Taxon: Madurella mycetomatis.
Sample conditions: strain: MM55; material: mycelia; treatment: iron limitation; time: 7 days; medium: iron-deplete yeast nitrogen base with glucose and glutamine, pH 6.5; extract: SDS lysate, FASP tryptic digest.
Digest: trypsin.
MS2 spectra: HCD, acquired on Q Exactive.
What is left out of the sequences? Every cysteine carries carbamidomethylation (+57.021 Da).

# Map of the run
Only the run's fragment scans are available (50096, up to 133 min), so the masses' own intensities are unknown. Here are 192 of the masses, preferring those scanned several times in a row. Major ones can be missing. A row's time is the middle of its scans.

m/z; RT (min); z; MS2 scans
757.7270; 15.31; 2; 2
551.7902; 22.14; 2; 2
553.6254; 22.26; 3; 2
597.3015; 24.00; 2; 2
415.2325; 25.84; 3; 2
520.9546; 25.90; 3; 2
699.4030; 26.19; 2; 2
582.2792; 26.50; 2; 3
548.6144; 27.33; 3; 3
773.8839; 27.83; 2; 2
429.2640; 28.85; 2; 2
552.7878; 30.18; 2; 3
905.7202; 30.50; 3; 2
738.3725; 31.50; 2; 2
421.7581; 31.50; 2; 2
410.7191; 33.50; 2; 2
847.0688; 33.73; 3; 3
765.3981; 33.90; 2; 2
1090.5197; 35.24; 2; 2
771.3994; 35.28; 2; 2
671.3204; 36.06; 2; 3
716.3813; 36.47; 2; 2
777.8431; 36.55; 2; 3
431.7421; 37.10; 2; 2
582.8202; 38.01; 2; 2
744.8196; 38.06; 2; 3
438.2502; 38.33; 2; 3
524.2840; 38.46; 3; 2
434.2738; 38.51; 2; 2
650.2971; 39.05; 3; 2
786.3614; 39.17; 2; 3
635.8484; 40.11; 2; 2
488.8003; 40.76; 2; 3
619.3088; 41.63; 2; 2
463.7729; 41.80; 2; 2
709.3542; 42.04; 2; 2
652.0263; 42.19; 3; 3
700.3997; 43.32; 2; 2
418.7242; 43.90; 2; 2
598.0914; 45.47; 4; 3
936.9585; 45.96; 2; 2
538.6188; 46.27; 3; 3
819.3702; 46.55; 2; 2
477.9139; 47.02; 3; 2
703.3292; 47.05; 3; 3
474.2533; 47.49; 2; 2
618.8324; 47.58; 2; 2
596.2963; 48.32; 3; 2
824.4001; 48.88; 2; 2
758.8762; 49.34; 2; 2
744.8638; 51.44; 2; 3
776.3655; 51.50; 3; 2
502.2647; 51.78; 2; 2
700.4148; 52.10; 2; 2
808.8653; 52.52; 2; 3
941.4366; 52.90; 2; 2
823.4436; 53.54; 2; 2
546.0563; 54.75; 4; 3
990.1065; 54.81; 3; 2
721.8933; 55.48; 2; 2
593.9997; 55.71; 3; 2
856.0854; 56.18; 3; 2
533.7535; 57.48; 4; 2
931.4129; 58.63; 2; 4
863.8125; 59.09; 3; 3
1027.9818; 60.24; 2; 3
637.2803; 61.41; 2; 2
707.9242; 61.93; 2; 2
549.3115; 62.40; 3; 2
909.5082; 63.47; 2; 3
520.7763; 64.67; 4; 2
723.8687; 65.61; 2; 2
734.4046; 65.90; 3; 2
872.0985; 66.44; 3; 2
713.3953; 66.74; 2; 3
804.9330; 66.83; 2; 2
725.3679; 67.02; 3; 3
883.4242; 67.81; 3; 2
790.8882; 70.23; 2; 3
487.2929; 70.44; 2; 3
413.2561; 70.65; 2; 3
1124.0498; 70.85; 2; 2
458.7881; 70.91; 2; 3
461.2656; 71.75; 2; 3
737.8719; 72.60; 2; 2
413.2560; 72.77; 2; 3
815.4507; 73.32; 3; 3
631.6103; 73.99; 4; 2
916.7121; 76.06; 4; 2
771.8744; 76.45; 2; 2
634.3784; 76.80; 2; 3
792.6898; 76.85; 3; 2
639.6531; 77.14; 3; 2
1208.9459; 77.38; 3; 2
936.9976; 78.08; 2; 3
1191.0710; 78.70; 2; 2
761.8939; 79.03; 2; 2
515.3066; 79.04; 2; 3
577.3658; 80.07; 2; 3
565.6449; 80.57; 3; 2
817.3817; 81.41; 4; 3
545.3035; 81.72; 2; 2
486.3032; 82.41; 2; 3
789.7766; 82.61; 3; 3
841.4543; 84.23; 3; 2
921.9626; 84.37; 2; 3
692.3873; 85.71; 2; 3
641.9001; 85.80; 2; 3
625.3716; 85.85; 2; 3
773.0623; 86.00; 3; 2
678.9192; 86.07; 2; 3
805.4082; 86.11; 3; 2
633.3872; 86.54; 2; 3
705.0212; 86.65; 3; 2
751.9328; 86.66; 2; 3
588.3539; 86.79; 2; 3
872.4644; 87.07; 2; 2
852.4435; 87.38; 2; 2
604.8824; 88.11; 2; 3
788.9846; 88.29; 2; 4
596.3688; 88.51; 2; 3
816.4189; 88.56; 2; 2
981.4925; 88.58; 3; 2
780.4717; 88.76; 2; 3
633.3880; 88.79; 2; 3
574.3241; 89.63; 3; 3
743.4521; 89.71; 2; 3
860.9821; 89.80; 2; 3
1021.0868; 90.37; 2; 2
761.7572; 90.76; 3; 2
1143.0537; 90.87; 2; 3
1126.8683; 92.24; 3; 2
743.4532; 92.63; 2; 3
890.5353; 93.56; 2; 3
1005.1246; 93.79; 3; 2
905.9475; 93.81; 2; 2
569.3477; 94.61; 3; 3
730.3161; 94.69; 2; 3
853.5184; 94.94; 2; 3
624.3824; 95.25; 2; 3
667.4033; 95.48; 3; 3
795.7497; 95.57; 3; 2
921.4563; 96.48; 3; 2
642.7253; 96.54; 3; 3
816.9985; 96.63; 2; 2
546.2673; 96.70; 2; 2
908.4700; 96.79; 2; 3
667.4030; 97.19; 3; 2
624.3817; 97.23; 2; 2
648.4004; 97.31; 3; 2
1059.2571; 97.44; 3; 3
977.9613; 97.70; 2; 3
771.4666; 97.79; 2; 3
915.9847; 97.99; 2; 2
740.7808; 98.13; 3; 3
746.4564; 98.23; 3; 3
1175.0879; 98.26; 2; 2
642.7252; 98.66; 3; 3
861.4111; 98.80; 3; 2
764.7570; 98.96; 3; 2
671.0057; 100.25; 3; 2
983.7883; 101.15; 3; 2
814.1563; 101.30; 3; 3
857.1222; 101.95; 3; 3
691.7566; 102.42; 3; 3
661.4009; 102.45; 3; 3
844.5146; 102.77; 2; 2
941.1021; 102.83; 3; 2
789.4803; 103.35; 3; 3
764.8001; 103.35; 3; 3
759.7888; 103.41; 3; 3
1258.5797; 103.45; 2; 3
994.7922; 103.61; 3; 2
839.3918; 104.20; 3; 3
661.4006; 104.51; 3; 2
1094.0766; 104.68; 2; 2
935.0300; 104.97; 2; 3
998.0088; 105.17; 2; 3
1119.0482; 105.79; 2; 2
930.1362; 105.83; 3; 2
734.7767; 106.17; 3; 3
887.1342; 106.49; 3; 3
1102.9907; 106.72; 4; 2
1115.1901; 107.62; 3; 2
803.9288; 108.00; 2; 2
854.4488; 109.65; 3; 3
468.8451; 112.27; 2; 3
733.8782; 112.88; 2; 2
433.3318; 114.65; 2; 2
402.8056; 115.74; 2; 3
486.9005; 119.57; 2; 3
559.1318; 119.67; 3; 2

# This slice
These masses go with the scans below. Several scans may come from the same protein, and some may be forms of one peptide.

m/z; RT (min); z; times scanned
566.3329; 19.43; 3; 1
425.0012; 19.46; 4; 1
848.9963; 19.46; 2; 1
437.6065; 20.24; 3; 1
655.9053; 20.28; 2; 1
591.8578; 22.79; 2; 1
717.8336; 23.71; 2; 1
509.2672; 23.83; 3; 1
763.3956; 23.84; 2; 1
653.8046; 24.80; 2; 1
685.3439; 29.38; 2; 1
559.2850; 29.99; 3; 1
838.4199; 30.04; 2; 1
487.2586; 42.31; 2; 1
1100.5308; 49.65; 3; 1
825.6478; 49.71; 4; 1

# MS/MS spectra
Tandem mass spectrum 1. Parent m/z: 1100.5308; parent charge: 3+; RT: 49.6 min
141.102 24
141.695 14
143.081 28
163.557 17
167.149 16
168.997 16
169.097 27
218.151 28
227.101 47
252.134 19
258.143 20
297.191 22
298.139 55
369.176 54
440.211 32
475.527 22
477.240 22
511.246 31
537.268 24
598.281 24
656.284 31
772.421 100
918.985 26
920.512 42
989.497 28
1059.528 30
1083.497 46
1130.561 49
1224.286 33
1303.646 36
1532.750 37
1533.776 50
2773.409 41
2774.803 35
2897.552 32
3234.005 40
Proposed peptide: AAEPAPEAAAAAATTEEAAATETAAASEPAKEEAK at M+2
How sure: probable, 90%
Source protein: PH domain-containing protein (MMYC01_201782, A0A175VVQ1)
Identified fragments:
mz,ion
218.151,y2
772.421,y7
1059.528,y10
1130.561,y11
1532.750,y15
143.081,b2
369.176,b4
440.211,b5
537.268,b6
297.191,PAK internal
298.139,AEP internal
511.246,PEAAAA internal

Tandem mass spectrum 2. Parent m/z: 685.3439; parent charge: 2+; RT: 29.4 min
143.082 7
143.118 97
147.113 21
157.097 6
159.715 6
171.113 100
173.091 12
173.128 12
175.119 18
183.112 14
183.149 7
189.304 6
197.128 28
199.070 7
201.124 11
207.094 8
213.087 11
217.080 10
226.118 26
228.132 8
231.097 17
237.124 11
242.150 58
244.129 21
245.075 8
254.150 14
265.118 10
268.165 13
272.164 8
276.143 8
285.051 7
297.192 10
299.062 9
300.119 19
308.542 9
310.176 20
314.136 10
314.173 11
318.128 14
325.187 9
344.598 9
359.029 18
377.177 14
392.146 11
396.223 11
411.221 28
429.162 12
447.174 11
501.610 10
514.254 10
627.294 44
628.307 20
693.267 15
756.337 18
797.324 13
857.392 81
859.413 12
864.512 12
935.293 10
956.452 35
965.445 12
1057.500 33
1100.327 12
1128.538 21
Proposed peptide: GLAATVTESETYK
How sure: secure, 99%
Source protein: PH domain-containing protein (MMYC01_201782, A0A175VVQ1)
Identified fragments:
mz,ion
147.113,y1
310.176,y2
411.221,y3
627.294,y5
756.337,y6
857.392,y7
956.452,y8
1057.500,y9
1128.538,y10
171.113,b2
242.150,b3
396.223,b5-H2O
143.118,a2
143.082,AA internal
173.091,AT internal
173.128,TV-CO internal
183.112,TV-H2O internal
199.070,ES-H2O internal
201.124,TV internal
213.087,TE-H2O internal
217.080,ES internal
226.118,AAT-H2O internal
231.097,TE internal
237.124,TY-CO internal
244.129,AAT internal
265.118,TY internal
300.119,TES-H2O internal
318.128,TES internal
447.174,TESE internal

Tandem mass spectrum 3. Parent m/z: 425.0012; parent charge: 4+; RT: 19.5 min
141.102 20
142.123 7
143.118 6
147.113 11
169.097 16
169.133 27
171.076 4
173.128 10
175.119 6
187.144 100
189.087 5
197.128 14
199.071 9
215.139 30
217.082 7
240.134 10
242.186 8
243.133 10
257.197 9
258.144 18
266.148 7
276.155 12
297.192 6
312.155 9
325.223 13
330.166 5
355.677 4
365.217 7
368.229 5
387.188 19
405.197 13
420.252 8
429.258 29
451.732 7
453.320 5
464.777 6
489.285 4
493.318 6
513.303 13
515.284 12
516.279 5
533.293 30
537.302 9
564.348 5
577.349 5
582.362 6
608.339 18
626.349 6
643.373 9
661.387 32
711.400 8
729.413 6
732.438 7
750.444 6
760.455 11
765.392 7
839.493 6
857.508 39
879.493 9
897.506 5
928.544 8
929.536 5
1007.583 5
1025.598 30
Proposed peptide: TLESLKPAPVKKEEK
How sure: secure, 99%
Source protein: PH domain-containing protein (MMYC01_201782, A0A175VVQ1)
Identified fragments:
mz,ion
147.113,y1
276.155,y2
405.197,y3
533.293,y4
661.387,y5
760.455,y6
857.508,y7
429.258,y7^2
928.544,y8
464.777,y8^2
1025.598,y9
513.303,y9^2
577.349,y10^2
215.139,b2
258.144,y2-H2O
387.188,y3-H2O
515.284,y4-H2O
643.373,y5-H2O
839.493,y7-H2O
420.252,y7-H2O^2
1007.583,y9-H2O
197.128,b2-H2O
187.144,a2
141.102,PA-CO internal
169.097,PA internal
189.087,ES-CO internal
199.071,ES-H2O internal
217.082,ES internal
242.186,LK internal
243.133,LE internal
257.197,KK internal
266.148,PAP internal
297.192,KPA internal
312.155,LES-H2O internal
325.223,PVK internal
330.166,LES internal
365.217,PAPV internal
453.320,PVKK internal
582.362,PVKKE internal
711.400,PVKKEE internal

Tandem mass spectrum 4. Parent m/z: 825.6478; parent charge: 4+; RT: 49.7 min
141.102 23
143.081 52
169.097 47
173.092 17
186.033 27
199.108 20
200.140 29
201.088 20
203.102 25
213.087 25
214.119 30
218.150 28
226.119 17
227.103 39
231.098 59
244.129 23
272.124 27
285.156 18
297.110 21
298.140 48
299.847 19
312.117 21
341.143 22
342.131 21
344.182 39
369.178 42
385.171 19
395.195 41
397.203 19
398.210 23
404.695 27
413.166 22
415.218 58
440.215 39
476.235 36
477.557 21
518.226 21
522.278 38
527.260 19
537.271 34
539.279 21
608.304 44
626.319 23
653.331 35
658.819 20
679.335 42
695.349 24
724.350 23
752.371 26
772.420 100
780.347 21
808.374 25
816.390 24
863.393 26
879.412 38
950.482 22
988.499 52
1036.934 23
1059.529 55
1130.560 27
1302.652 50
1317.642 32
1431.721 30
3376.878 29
Proposed peptide: AAEPAPEAAAAAATTEEAAATETAAASEPAKEEAK at M+2
How sure: probable, 90%
Source protein: PH domain-containing protein (MMYC01_201782, A0A175VVQ1)
Identified fragments:
mz,ion
218.150,y2
476.235,y4
772.420,y7
988.499,y9
1059.529,y10
1130.560,y11
1302.652,y13
143.081,b2
272.124,b3
369.178,b4
440.215,b5
537.271,b6
808.374,b9
879.412,b10
200.140,y2-H2O
244.129,a3
214.119,AAA internal
285.156,AAAA internal
298.140,AEP internal
385.171,ASEP internal
395.195,EPAP internal

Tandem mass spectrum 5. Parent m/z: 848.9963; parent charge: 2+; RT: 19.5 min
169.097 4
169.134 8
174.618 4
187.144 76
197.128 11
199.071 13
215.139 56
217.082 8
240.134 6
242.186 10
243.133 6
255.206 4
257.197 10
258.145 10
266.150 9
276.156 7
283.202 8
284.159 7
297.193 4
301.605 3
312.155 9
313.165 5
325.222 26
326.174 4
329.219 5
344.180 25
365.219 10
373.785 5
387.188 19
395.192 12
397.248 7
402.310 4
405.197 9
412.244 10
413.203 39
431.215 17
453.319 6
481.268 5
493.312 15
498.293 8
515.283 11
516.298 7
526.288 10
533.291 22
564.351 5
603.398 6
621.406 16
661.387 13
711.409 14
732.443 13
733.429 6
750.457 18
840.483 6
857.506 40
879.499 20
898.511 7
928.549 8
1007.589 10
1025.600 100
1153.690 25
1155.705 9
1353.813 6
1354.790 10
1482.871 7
The same neutral mass as scan 3, in a different charge state and at about the same time. The peaks in common include that scan's b2, y2, y3, y4, y5, y7, y8 and y9.
Proposed peptide: TLESLKPAPVKKEEK
How sure: secure, 99%
Source protein: PH domain-containing protein (MMYC01_201782, A0A175VVQ1)
Identified fragments:
mz,ion
276.156,y2
405.197,y3
533.291,y4
661.387,y5
857.506,y7
928.549,y8
1025.600,y9
1153.690,y10
1353.813,y12
1482.871,y13
215.139,b2
344.180,b3
431.215,b4
840.483,b8
711.409,b13^2
258.145,y2-H2O
387.188,y3-H2O
515.283,y4-H2O
1007.589,y9-H2O
733.429,y13-NH3^2
197.128,b2-H2O
326.174,b3-H2O
413.203,b4-H2O
526.288,b5-H2O
187.144,a2
169.097,PA internal
199.071,ES-H2O internal
217.082,ES internal
242.186,LK internal
243.133,LE internal
257.197,KK internal
266.150,PAP internal
297.193,KPA internal
325.222,PVK internal
329.219,SLK internal
365.219,PAPV internal
453.319,PVKK internal
493.312,PAPVK internal
621.406,PAPVKK internal

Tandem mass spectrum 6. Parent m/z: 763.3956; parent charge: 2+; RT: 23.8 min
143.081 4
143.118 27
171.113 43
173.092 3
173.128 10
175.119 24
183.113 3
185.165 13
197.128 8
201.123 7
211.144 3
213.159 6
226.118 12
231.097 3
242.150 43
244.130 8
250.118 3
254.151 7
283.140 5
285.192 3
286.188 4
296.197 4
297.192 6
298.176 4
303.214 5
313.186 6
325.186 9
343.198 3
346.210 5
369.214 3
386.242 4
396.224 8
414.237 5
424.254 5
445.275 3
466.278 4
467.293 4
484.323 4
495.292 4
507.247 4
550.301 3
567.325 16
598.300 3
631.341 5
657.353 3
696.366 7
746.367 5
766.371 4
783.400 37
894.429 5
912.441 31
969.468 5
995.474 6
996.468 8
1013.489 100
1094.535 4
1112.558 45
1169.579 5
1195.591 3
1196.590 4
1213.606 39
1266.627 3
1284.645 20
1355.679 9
Relative to scan 2, this peptide measures about 156.10 Da heavier. Shared peaks include that scan's b2 and b3. Moved by the same mass: that scan's y1 to 303.214 (y2 here), y2 to 466.278 (y3 here), y3 to 567.325 (y4 here), y5 to 783.400 (y6 here), y6 to 912.441 (y7 here).
Proposed peptide: GLAATVTESETYKR
How sure: secure, 99%
Source protein: PH domain-containing protein (MMYC01_201782, A0A175VVQ1)
Identified fragments:
mz,ion
175.119,y1
303.214,y2
466.278,y3
567.325,y4
696.366,y5
783.400,y6
912.441,y7
1013.489,y8
507.247,y8^2
1112.558,y9
1213.606,y10
1284.645,y11
1355.679,y12
171.113,b2
242.150,b3
313.186,b4
414.237,b5
286.188,y2-NH3
550.301,y4-NH3
766.371,y6-NH3
894.429,y7-H2O
995.474,y8-H2O
996.468,y8-NH3
1195.591,y10-H2O
598.300,y10-H2O^2
1266.627,y11-H2O
396.224,b5-H2O
495.292,b6-H2O
143.118,a2
285.192,a4
386.242,a5
143.081,AA internal
173.092,AT internal
173.128,TV-CO internal
183.113,TV-H2O internal
201.123,TV internal
226.118,AAT-H2O internal
231.097,TE internal
244.130,AAT internal
343.198,AATV internal
1196.590,y10-H2O isotope

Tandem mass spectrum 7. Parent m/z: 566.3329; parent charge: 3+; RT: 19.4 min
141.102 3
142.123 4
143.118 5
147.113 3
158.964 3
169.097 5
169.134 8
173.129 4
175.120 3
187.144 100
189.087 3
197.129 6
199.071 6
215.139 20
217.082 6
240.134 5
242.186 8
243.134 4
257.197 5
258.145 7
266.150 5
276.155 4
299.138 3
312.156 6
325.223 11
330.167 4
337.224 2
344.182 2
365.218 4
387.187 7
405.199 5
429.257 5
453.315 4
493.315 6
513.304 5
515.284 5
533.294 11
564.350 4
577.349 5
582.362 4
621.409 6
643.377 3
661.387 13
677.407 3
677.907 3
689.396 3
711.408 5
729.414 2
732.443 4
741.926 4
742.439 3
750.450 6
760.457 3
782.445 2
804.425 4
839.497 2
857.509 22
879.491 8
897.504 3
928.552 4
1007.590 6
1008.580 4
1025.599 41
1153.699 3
The same neutral mass as scan 3, at another charge and at about the same time. Recurring here: scan 3's y5, y6, y7, y7^2, y8, y9, y9^2 and y10^2.
Proposed peptide: TLESLKPAPVKKEEK
How sure: secure, 99%
Source protein: PH domain-containing protein (MMYC01_201782, A0A175VVQ1)
Identified fragments:
mz,ion
147.113,y1
276.155,y2
405.199,y3
533.294,y4
661.387,y5
760.457,y6
857.509,y7
429.257,y7^2
928.552,y8
1025.599,y9
513.304,y9^2
1153.699,y10
577.349,y10^2
677.407,y12^2
741.926,y13^2
215.139,b2
344.182,b3
258.145,y2-H2O
387.187,y3-H2O
515.284,y4-H2O
643.377,y5-H2O
742.439,y6-H2O
839.497,y7-H2O
1007.590,y9-H2O
1008.580,y9-NH3
197.129,b2-H2O
187.144,a2
141.102,PA-CO internal
169.097,PA internal
189.087,ES-CO internal
199.071,ES-H2O internal
217.082,ES internal
242.186,LK internal
243.134,LE internal
257.197,KK internal
266.150,PAP internal
312.156,LES-H2O internal
325.223,PVK internal
330.167,LES internal
365.218,PAPV internal
453.315,PVKK internal
493.315,PAPVK internal
582.362,PVKKE internal
621.409,PAPVKK internal
711.408,PVKKEE internal
677.907,y12^2 isotope

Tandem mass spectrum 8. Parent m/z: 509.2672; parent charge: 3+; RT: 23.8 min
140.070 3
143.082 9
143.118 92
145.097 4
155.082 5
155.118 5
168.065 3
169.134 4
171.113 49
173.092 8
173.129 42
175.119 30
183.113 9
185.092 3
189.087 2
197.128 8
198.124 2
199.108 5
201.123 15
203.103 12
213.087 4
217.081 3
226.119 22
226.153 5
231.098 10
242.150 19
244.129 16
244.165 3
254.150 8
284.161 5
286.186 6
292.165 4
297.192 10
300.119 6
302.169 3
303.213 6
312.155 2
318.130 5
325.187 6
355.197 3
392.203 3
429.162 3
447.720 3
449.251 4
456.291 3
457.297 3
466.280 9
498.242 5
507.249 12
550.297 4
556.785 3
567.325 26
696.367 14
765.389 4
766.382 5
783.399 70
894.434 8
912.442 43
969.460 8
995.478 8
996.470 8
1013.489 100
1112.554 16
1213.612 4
The same neutral mass as scan 6, in a different charge state and at about the same time. Recurring here: that scan's y4, y5, y6, y7, y8, y8^2, y9 and y10.
Proposed peptide: GLAATVTESETYKR
How sure: secure, 99%
Source protein: PH domain-containing protein (MMYC01_201782, A0A175VVQ1)
Identified fragments:
mz,ion
175.119,y1
303.213,y2
466.280,y3
567.325,y4
696.367,y5
783.399,y6
392.203,y6^2
912.442,y7
1013.489,y8
507.249,y8^2
1112.554,y9
556.785,y9^2
1213.612,y10
171.113,b2
242.150,b3
286.186,y2-NH3
449.251,y3-NH3
550.297,y4-NH3
765.389,y6-H2O
894.434,y7-H2O
447.720,y7-H2O^2
995.478,y8-H2O
996.470,y8-NH3
498.242,y8-H2O^2
143.118,a2
143.082,AA internal
145.097,AT-CO internal
155.082,AT-H2O internal
173.092,AT internal
173.129,TV-CO internal
183.113,TV-H2O internal
189.087,ES-CO internal
201.123,TV internal
203.103,TE-CO internal
213.087,TE-H2O internal
217.081,ES internal
226.119,AAT-H2O internal
231.098,TE internal
244.129,AAT internal
284.161,TVT-H2O internal
292.165,YK internal
300.119,TES-H2O internal
302.169,TVT internal
318.130,TES internal

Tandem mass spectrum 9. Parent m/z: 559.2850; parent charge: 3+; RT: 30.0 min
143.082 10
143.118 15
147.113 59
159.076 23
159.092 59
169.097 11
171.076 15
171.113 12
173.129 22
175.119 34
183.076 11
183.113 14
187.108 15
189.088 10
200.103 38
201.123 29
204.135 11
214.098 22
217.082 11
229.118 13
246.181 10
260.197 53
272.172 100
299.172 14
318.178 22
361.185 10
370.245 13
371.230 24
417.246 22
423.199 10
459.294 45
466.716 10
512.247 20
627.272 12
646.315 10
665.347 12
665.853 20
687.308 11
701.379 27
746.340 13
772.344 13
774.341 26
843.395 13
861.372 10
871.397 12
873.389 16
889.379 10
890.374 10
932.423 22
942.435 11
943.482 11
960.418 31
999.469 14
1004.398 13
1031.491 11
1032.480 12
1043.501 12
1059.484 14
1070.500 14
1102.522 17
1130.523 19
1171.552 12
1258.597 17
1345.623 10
Proposed peptide: ASSTAERDNWVAQLK
How sure: probable, 90%
Source protein: PH domain-containing protein (MMYC01_201782, A0A175VVQ1)
Identified fragments:
mz,ion
147.113,y1
260.197,y2
459.294,y4
665.347,y11^2
159.076,b2
370.245,y3-H2O
371.230,y3-NH3
299.172,VAQ internal
159.092,imm. W

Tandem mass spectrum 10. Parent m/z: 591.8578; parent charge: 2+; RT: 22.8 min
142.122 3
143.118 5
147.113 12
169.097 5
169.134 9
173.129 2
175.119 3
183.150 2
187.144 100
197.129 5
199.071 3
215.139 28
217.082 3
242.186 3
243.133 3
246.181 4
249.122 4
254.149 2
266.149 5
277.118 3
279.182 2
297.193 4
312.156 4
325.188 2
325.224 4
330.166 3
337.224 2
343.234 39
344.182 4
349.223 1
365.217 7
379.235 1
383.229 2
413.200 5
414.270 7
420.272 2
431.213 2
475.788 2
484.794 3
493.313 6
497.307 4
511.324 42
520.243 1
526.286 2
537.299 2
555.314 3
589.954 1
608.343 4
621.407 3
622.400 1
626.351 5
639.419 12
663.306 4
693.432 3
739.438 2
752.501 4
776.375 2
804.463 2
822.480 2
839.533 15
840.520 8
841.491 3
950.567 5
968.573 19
Compared with scan 3, the neutral mass is about 514.27 Da lighter. Shared peaks include that scan's b2 and y1. Moved by the same mass: that scan's y6 to 246.181 (y2 here), y7 to 343.234 (y3 here), y8 to 414.270 (y4 here), y9 to 511.324 (y5 here).
Proposed peptide: TLESLKPAPVK
How sure: secure, 99%
Source protein: PH domain-containing protein (MMYC01_201782, A0A175VVQ1)
Identified fragments:
mz,ion
147.113,y1
246.181,y2
343.234,y3
414.270,y4
511.324,y5
639.419,y6
752.501,y7
839.533,y8
420.272,y8^2
968.573,y9
484.794,y9^2
215.139,b2
344.182,b3
431.213,b4
325.224,y3-H2O
950.567,y9-H2O
475.788,y9-H2O^2
197.129,b2-H2O
413.200,b4-H2O
526.286,b5-H2O
822.480,b8-H2O
187.144,a2
169.097,PA internal
199.071,ES-H2O internal
217.082,ES internal
242.186,LK internal
243.133,LE internal
266.149,PAP internal
297.193,KPA internal
312.156,LES-H2O internal
330.166,LES internal
365.217,PAPV internal

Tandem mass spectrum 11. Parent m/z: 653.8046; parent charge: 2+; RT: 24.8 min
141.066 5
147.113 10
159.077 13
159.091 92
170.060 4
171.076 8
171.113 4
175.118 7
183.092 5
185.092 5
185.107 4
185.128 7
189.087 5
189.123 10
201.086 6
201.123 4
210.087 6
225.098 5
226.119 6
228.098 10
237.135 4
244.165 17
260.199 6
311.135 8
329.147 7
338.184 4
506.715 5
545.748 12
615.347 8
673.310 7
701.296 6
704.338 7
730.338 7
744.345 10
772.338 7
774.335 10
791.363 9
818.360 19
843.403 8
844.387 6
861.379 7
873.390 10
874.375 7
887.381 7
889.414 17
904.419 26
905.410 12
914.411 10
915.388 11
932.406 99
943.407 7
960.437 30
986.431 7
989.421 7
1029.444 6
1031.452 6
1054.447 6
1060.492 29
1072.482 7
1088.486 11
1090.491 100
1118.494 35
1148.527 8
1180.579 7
Proposed peptide: ASSTAERDNWVA
How sure: secure, 99%
Source protein: PH domain-containing protein (MMYC01_201782, A0A175VVQ1)
Identified fragments:
mz,ion
189.123,y2
889.414,y7
960.437,y8
1148.527,y10
159.077,b2
818.360,b8
932.406,b9
1118.494,b10
171.113,y2-H2O
141.066,b2-H2O
228.098,b3-H2O
329.147,b4-H2O
914.411,b9-H2O
915.388,b9-NH3
1090.491,a10
171.076,ST-H2O internal
189.087,ST internal
201.086,AE internal
159.091,imm. W

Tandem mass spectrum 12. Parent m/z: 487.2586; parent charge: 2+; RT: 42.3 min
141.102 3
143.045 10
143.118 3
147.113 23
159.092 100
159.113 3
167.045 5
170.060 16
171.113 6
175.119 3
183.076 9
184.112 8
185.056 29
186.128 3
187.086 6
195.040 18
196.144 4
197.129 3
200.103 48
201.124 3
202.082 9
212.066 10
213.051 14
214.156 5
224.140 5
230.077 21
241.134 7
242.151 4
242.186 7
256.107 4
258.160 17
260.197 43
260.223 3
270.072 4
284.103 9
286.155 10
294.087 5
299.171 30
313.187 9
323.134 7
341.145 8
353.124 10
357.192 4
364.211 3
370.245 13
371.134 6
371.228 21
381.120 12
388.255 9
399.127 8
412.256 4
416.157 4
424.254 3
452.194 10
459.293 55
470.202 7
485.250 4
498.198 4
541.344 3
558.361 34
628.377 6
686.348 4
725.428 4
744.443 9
Relative to scan 9, the neutral mass is about 702.33 Da lighter. The peaks in common include scan 9's y1, y2 and y4.
Proposed peptide: DNWVAQLK
How sure: secure, 99%
Source protein: PH domain-containing protein (MMYC01_201782, A0A175VVQ1)
Identified fragments:
mz,ion
147.113,y1
260.197,y2
388.255,y3
459.293,y4
558.361,y5
744.443,y6
230.077,b2
416.157,b3
242.186,y2-H2O
370.245,y3-H2O
371.228,y3-NH3
364.211,y6-NH3^2
212.066,b2-H2O
213.051,b2-NH3
399.127,b3-NH3
498.198,b4-NH3
202.082,a2
143.118,VA-CO internal
171.113,VA internal
200.103,AQ internal
214.156,QL-CO internal
242.151,QL internal
258.160,WV-CO internal
286.155,WV internal
299.171,VAQ internal
313.187,AQL internal
357.192,WVA internal
412.256,VAQL internal
485.250,WVAQ internal
159.092,imm. W

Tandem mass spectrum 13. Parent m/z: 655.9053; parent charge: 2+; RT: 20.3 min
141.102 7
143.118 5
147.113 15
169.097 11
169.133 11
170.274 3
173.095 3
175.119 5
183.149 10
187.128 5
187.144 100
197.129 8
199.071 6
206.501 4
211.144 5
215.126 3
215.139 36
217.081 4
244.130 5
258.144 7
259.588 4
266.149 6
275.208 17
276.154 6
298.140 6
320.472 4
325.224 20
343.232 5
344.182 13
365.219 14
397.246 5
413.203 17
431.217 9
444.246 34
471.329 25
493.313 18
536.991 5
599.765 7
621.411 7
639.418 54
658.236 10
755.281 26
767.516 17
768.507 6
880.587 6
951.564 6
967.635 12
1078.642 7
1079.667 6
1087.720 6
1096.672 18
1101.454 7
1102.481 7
Against scan 10, the neutral mass is about 128.10 Da heavier. Shared peaks include scan 10's b2, b3, b4 and y1. Moved by the same mass: that scan's y3 to 471.329 (y4 here), y5 to 639.418 (y6 here), y6 to 767.516 (y7 here), y8 to 967.635 (y9 here), y9 to 1096.672 (y10 here).
Proposed peptide: TLESLKPAPVKK
How sure: secure, 99%
Source protein: PH domain-containing protein (MMYC01_201782, A0A175VVQ1)
Identified fragments:
mz,ion
147.113,y1
275.208,y2
471.329,y4
639.418,y6
767.516,y7
967.635,y9
1096.672,y10
215.139,b2
344.182,b3
431.217,b4
197.129,b2-H2O
413.203,b4-H2O
187.144,a2
141.102,PA-CO internal
169.097,PA internal
199.071,ES-H2O internal
217.081,ES internal
266.149,PAP internal
325.224,PVK internal
365.219,PAPV internal
493.313,PAPVK internal

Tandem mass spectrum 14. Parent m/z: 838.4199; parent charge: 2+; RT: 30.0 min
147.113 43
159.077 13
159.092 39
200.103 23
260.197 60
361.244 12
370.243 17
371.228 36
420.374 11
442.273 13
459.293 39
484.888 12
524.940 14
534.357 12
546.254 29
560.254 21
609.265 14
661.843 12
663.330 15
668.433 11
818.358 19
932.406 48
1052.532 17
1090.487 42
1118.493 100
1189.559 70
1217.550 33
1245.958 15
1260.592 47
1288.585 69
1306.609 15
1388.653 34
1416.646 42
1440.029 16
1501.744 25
The same neutral mass as scan 9, at another charge and at about the same time. Recurring here: scan 9's b2, y1, y2 and y4.
Proposed peptide: ASSTAERDNWVAQLK
How sure: secure, 99%
Source protein: PH domain-containing protein (MMYC01_201782, A0A175VVQ1)
Identified fragments:
mz,ion
147.113,y1
260.197,y2
459.293,y4
159.077,b2
818.358,b8
932.406,b9
1118.493,b10
1217.550,b11
1288.585,b12
1416.646,b13
370.243,y3-H2O
371.228,y3-NH3
1090.487,a10
1189.559,a11
1260.592,a12
1388.653,a13
200.103,AQ internal
159.092,imm. W

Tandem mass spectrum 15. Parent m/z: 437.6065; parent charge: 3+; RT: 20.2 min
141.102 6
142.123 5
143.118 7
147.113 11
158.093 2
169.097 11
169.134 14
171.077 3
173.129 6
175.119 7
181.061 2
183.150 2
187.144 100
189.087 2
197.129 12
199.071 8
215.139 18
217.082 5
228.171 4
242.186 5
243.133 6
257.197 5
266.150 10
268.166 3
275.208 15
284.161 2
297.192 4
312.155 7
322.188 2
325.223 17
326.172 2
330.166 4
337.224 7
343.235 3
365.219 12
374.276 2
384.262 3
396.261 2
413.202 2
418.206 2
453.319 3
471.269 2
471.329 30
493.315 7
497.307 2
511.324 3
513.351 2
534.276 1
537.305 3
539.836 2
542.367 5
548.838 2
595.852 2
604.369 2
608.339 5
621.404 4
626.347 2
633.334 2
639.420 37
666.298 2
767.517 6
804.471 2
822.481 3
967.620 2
The same neutral mass as scan 13, in a different charge state and at about the same time. Shared peaks include that scan's b2, y1, y2, y4, y6 and y7.
Proposed peptide: TLESLKPAPVKK
How sure: secure, 99%
Source protein: PH domain-containing protein (MMYC01_201782, A0A175VVQ1)
Identified fragments:
mz,ion
147.113,y1
275.208,y2
374.276,y3
471.329,y4
542.367,y5
639.420,y6
767.517,y7
384.262,y7^2
548.838,y10^2
215.139,b2
257.197,y2-H2O
453.319,y4-H2O
539.836,y10-H2O^2
197.129,b2-H2O
326.172,b3-H2O
413.202,b4-H2O
187.144,a2
141.102,PA-CO internal
169.097,PA internal
189.087,ES-CO internal
199.071,ES-H2O internal
217.082,ES internal
228.171,VK internal
242.186,LK internal
243.133,LE internal
266.150,PAP internal
268.166,APV internal
297.192,KPA internal
312.155,LES-H2O internal
325.223,PVK internal
330.166,LES internal
365.219,PAPV internal
396.261,APVK internal
493.315,PAPVK internal

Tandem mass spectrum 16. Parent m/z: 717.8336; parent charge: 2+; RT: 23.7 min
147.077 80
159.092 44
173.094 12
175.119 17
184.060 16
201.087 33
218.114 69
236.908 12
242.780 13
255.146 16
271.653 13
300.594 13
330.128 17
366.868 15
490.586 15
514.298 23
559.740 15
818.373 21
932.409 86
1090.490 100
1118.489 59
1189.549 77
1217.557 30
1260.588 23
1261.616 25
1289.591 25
Compared with scan 14, this peptide measures about 241.17 Da lighter. Recurring here: that scan's b9, b10 and b11. Moved by the same mass: that scan's y4 to 218.114 (y2 here).
Proposed peptide: ASSTAERDNWVAQ
How sure: secure, 99%
Source protein: PH domain-containing protein (MMYC01_201782, A0A175VVQ1)
Identified fragments:
mz,ion
147.077,y1
218.114,y2
932.409,b9
1118.489,b10
1217.557,b11
201.087,y2-NH3
1090.490,a10
173.094,TA internal
159.092,imm. W

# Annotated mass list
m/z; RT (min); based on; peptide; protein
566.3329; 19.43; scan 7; TLESLKPAPVKKEEK; PH domain-containing protein (A0A175VVQ1)
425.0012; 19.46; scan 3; TLESLKPAPVKKEEK; PH domain-containing protein (A0A175VVQ1)
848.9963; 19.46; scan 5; TLESLKPAPVKKEEK; PH domain-containing protein (A0A175VVQ1)
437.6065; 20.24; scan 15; TLESLKPAPVKK; PH domain-containing protein (A0A175VVQ1)
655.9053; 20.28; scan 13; TLESLKPAPVKK; PH domain-containing protein (A0A175VVQ1)
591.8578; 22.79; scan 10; TLESLKPAPVK; PH domain-containing protein (A0A175VVQ1)
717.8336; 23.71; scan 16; ASSTAERDNWVAQ; PH domain-containing protein (A0A175VVQ1)
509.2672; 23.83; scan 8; GLAATVTESETYKR; PH domain-containing protein (A0A175VVQ1)
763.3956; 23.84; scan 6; GLAATVTESETYKR; PH domain-containing protein (A0A175VVQ1)
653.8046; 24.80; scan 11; ASSTAERDNWVA; PH domain-containing protein (A0A175VVQ1)
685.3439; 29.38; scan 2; GLAATVTESETYK; PH domain-containing protein (A0A175VVQ1)
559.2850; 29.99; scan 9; ASSTAERDNWVAQLK; PH domain-containing protein (A0A175VVQ1)
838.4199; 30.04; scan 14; ASSTAERDNWVAQLK; PH domain-containing protein (A0A175VVQ1)
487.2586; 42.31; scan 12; DNWVAQLK; PH domain-containing protein (A0A175VVQ1)
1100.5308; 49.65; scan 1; AAEPAPEAAAAAATTEEAAATETAAASEPAKEEAK at M+2; PH domain-containing protein (A0A175VVQ1)
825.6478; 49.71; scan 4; AAEPAPEAAAAAATTEEAAATETAAASEPAKEEAK at M+2; PH domain-containing protein (A0A175VVQ1)

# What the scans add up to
- Scans 1, 2, 3, 4, 5, 6, 7, 8, 9, 10, 11, 12, 13, 14, 15 and 16: 10 peptides of PH domain-containing protein (MMYC01_201782, A0A175VVQ1). These scans cover residues 194-208 and 216-279 of its 589 residues.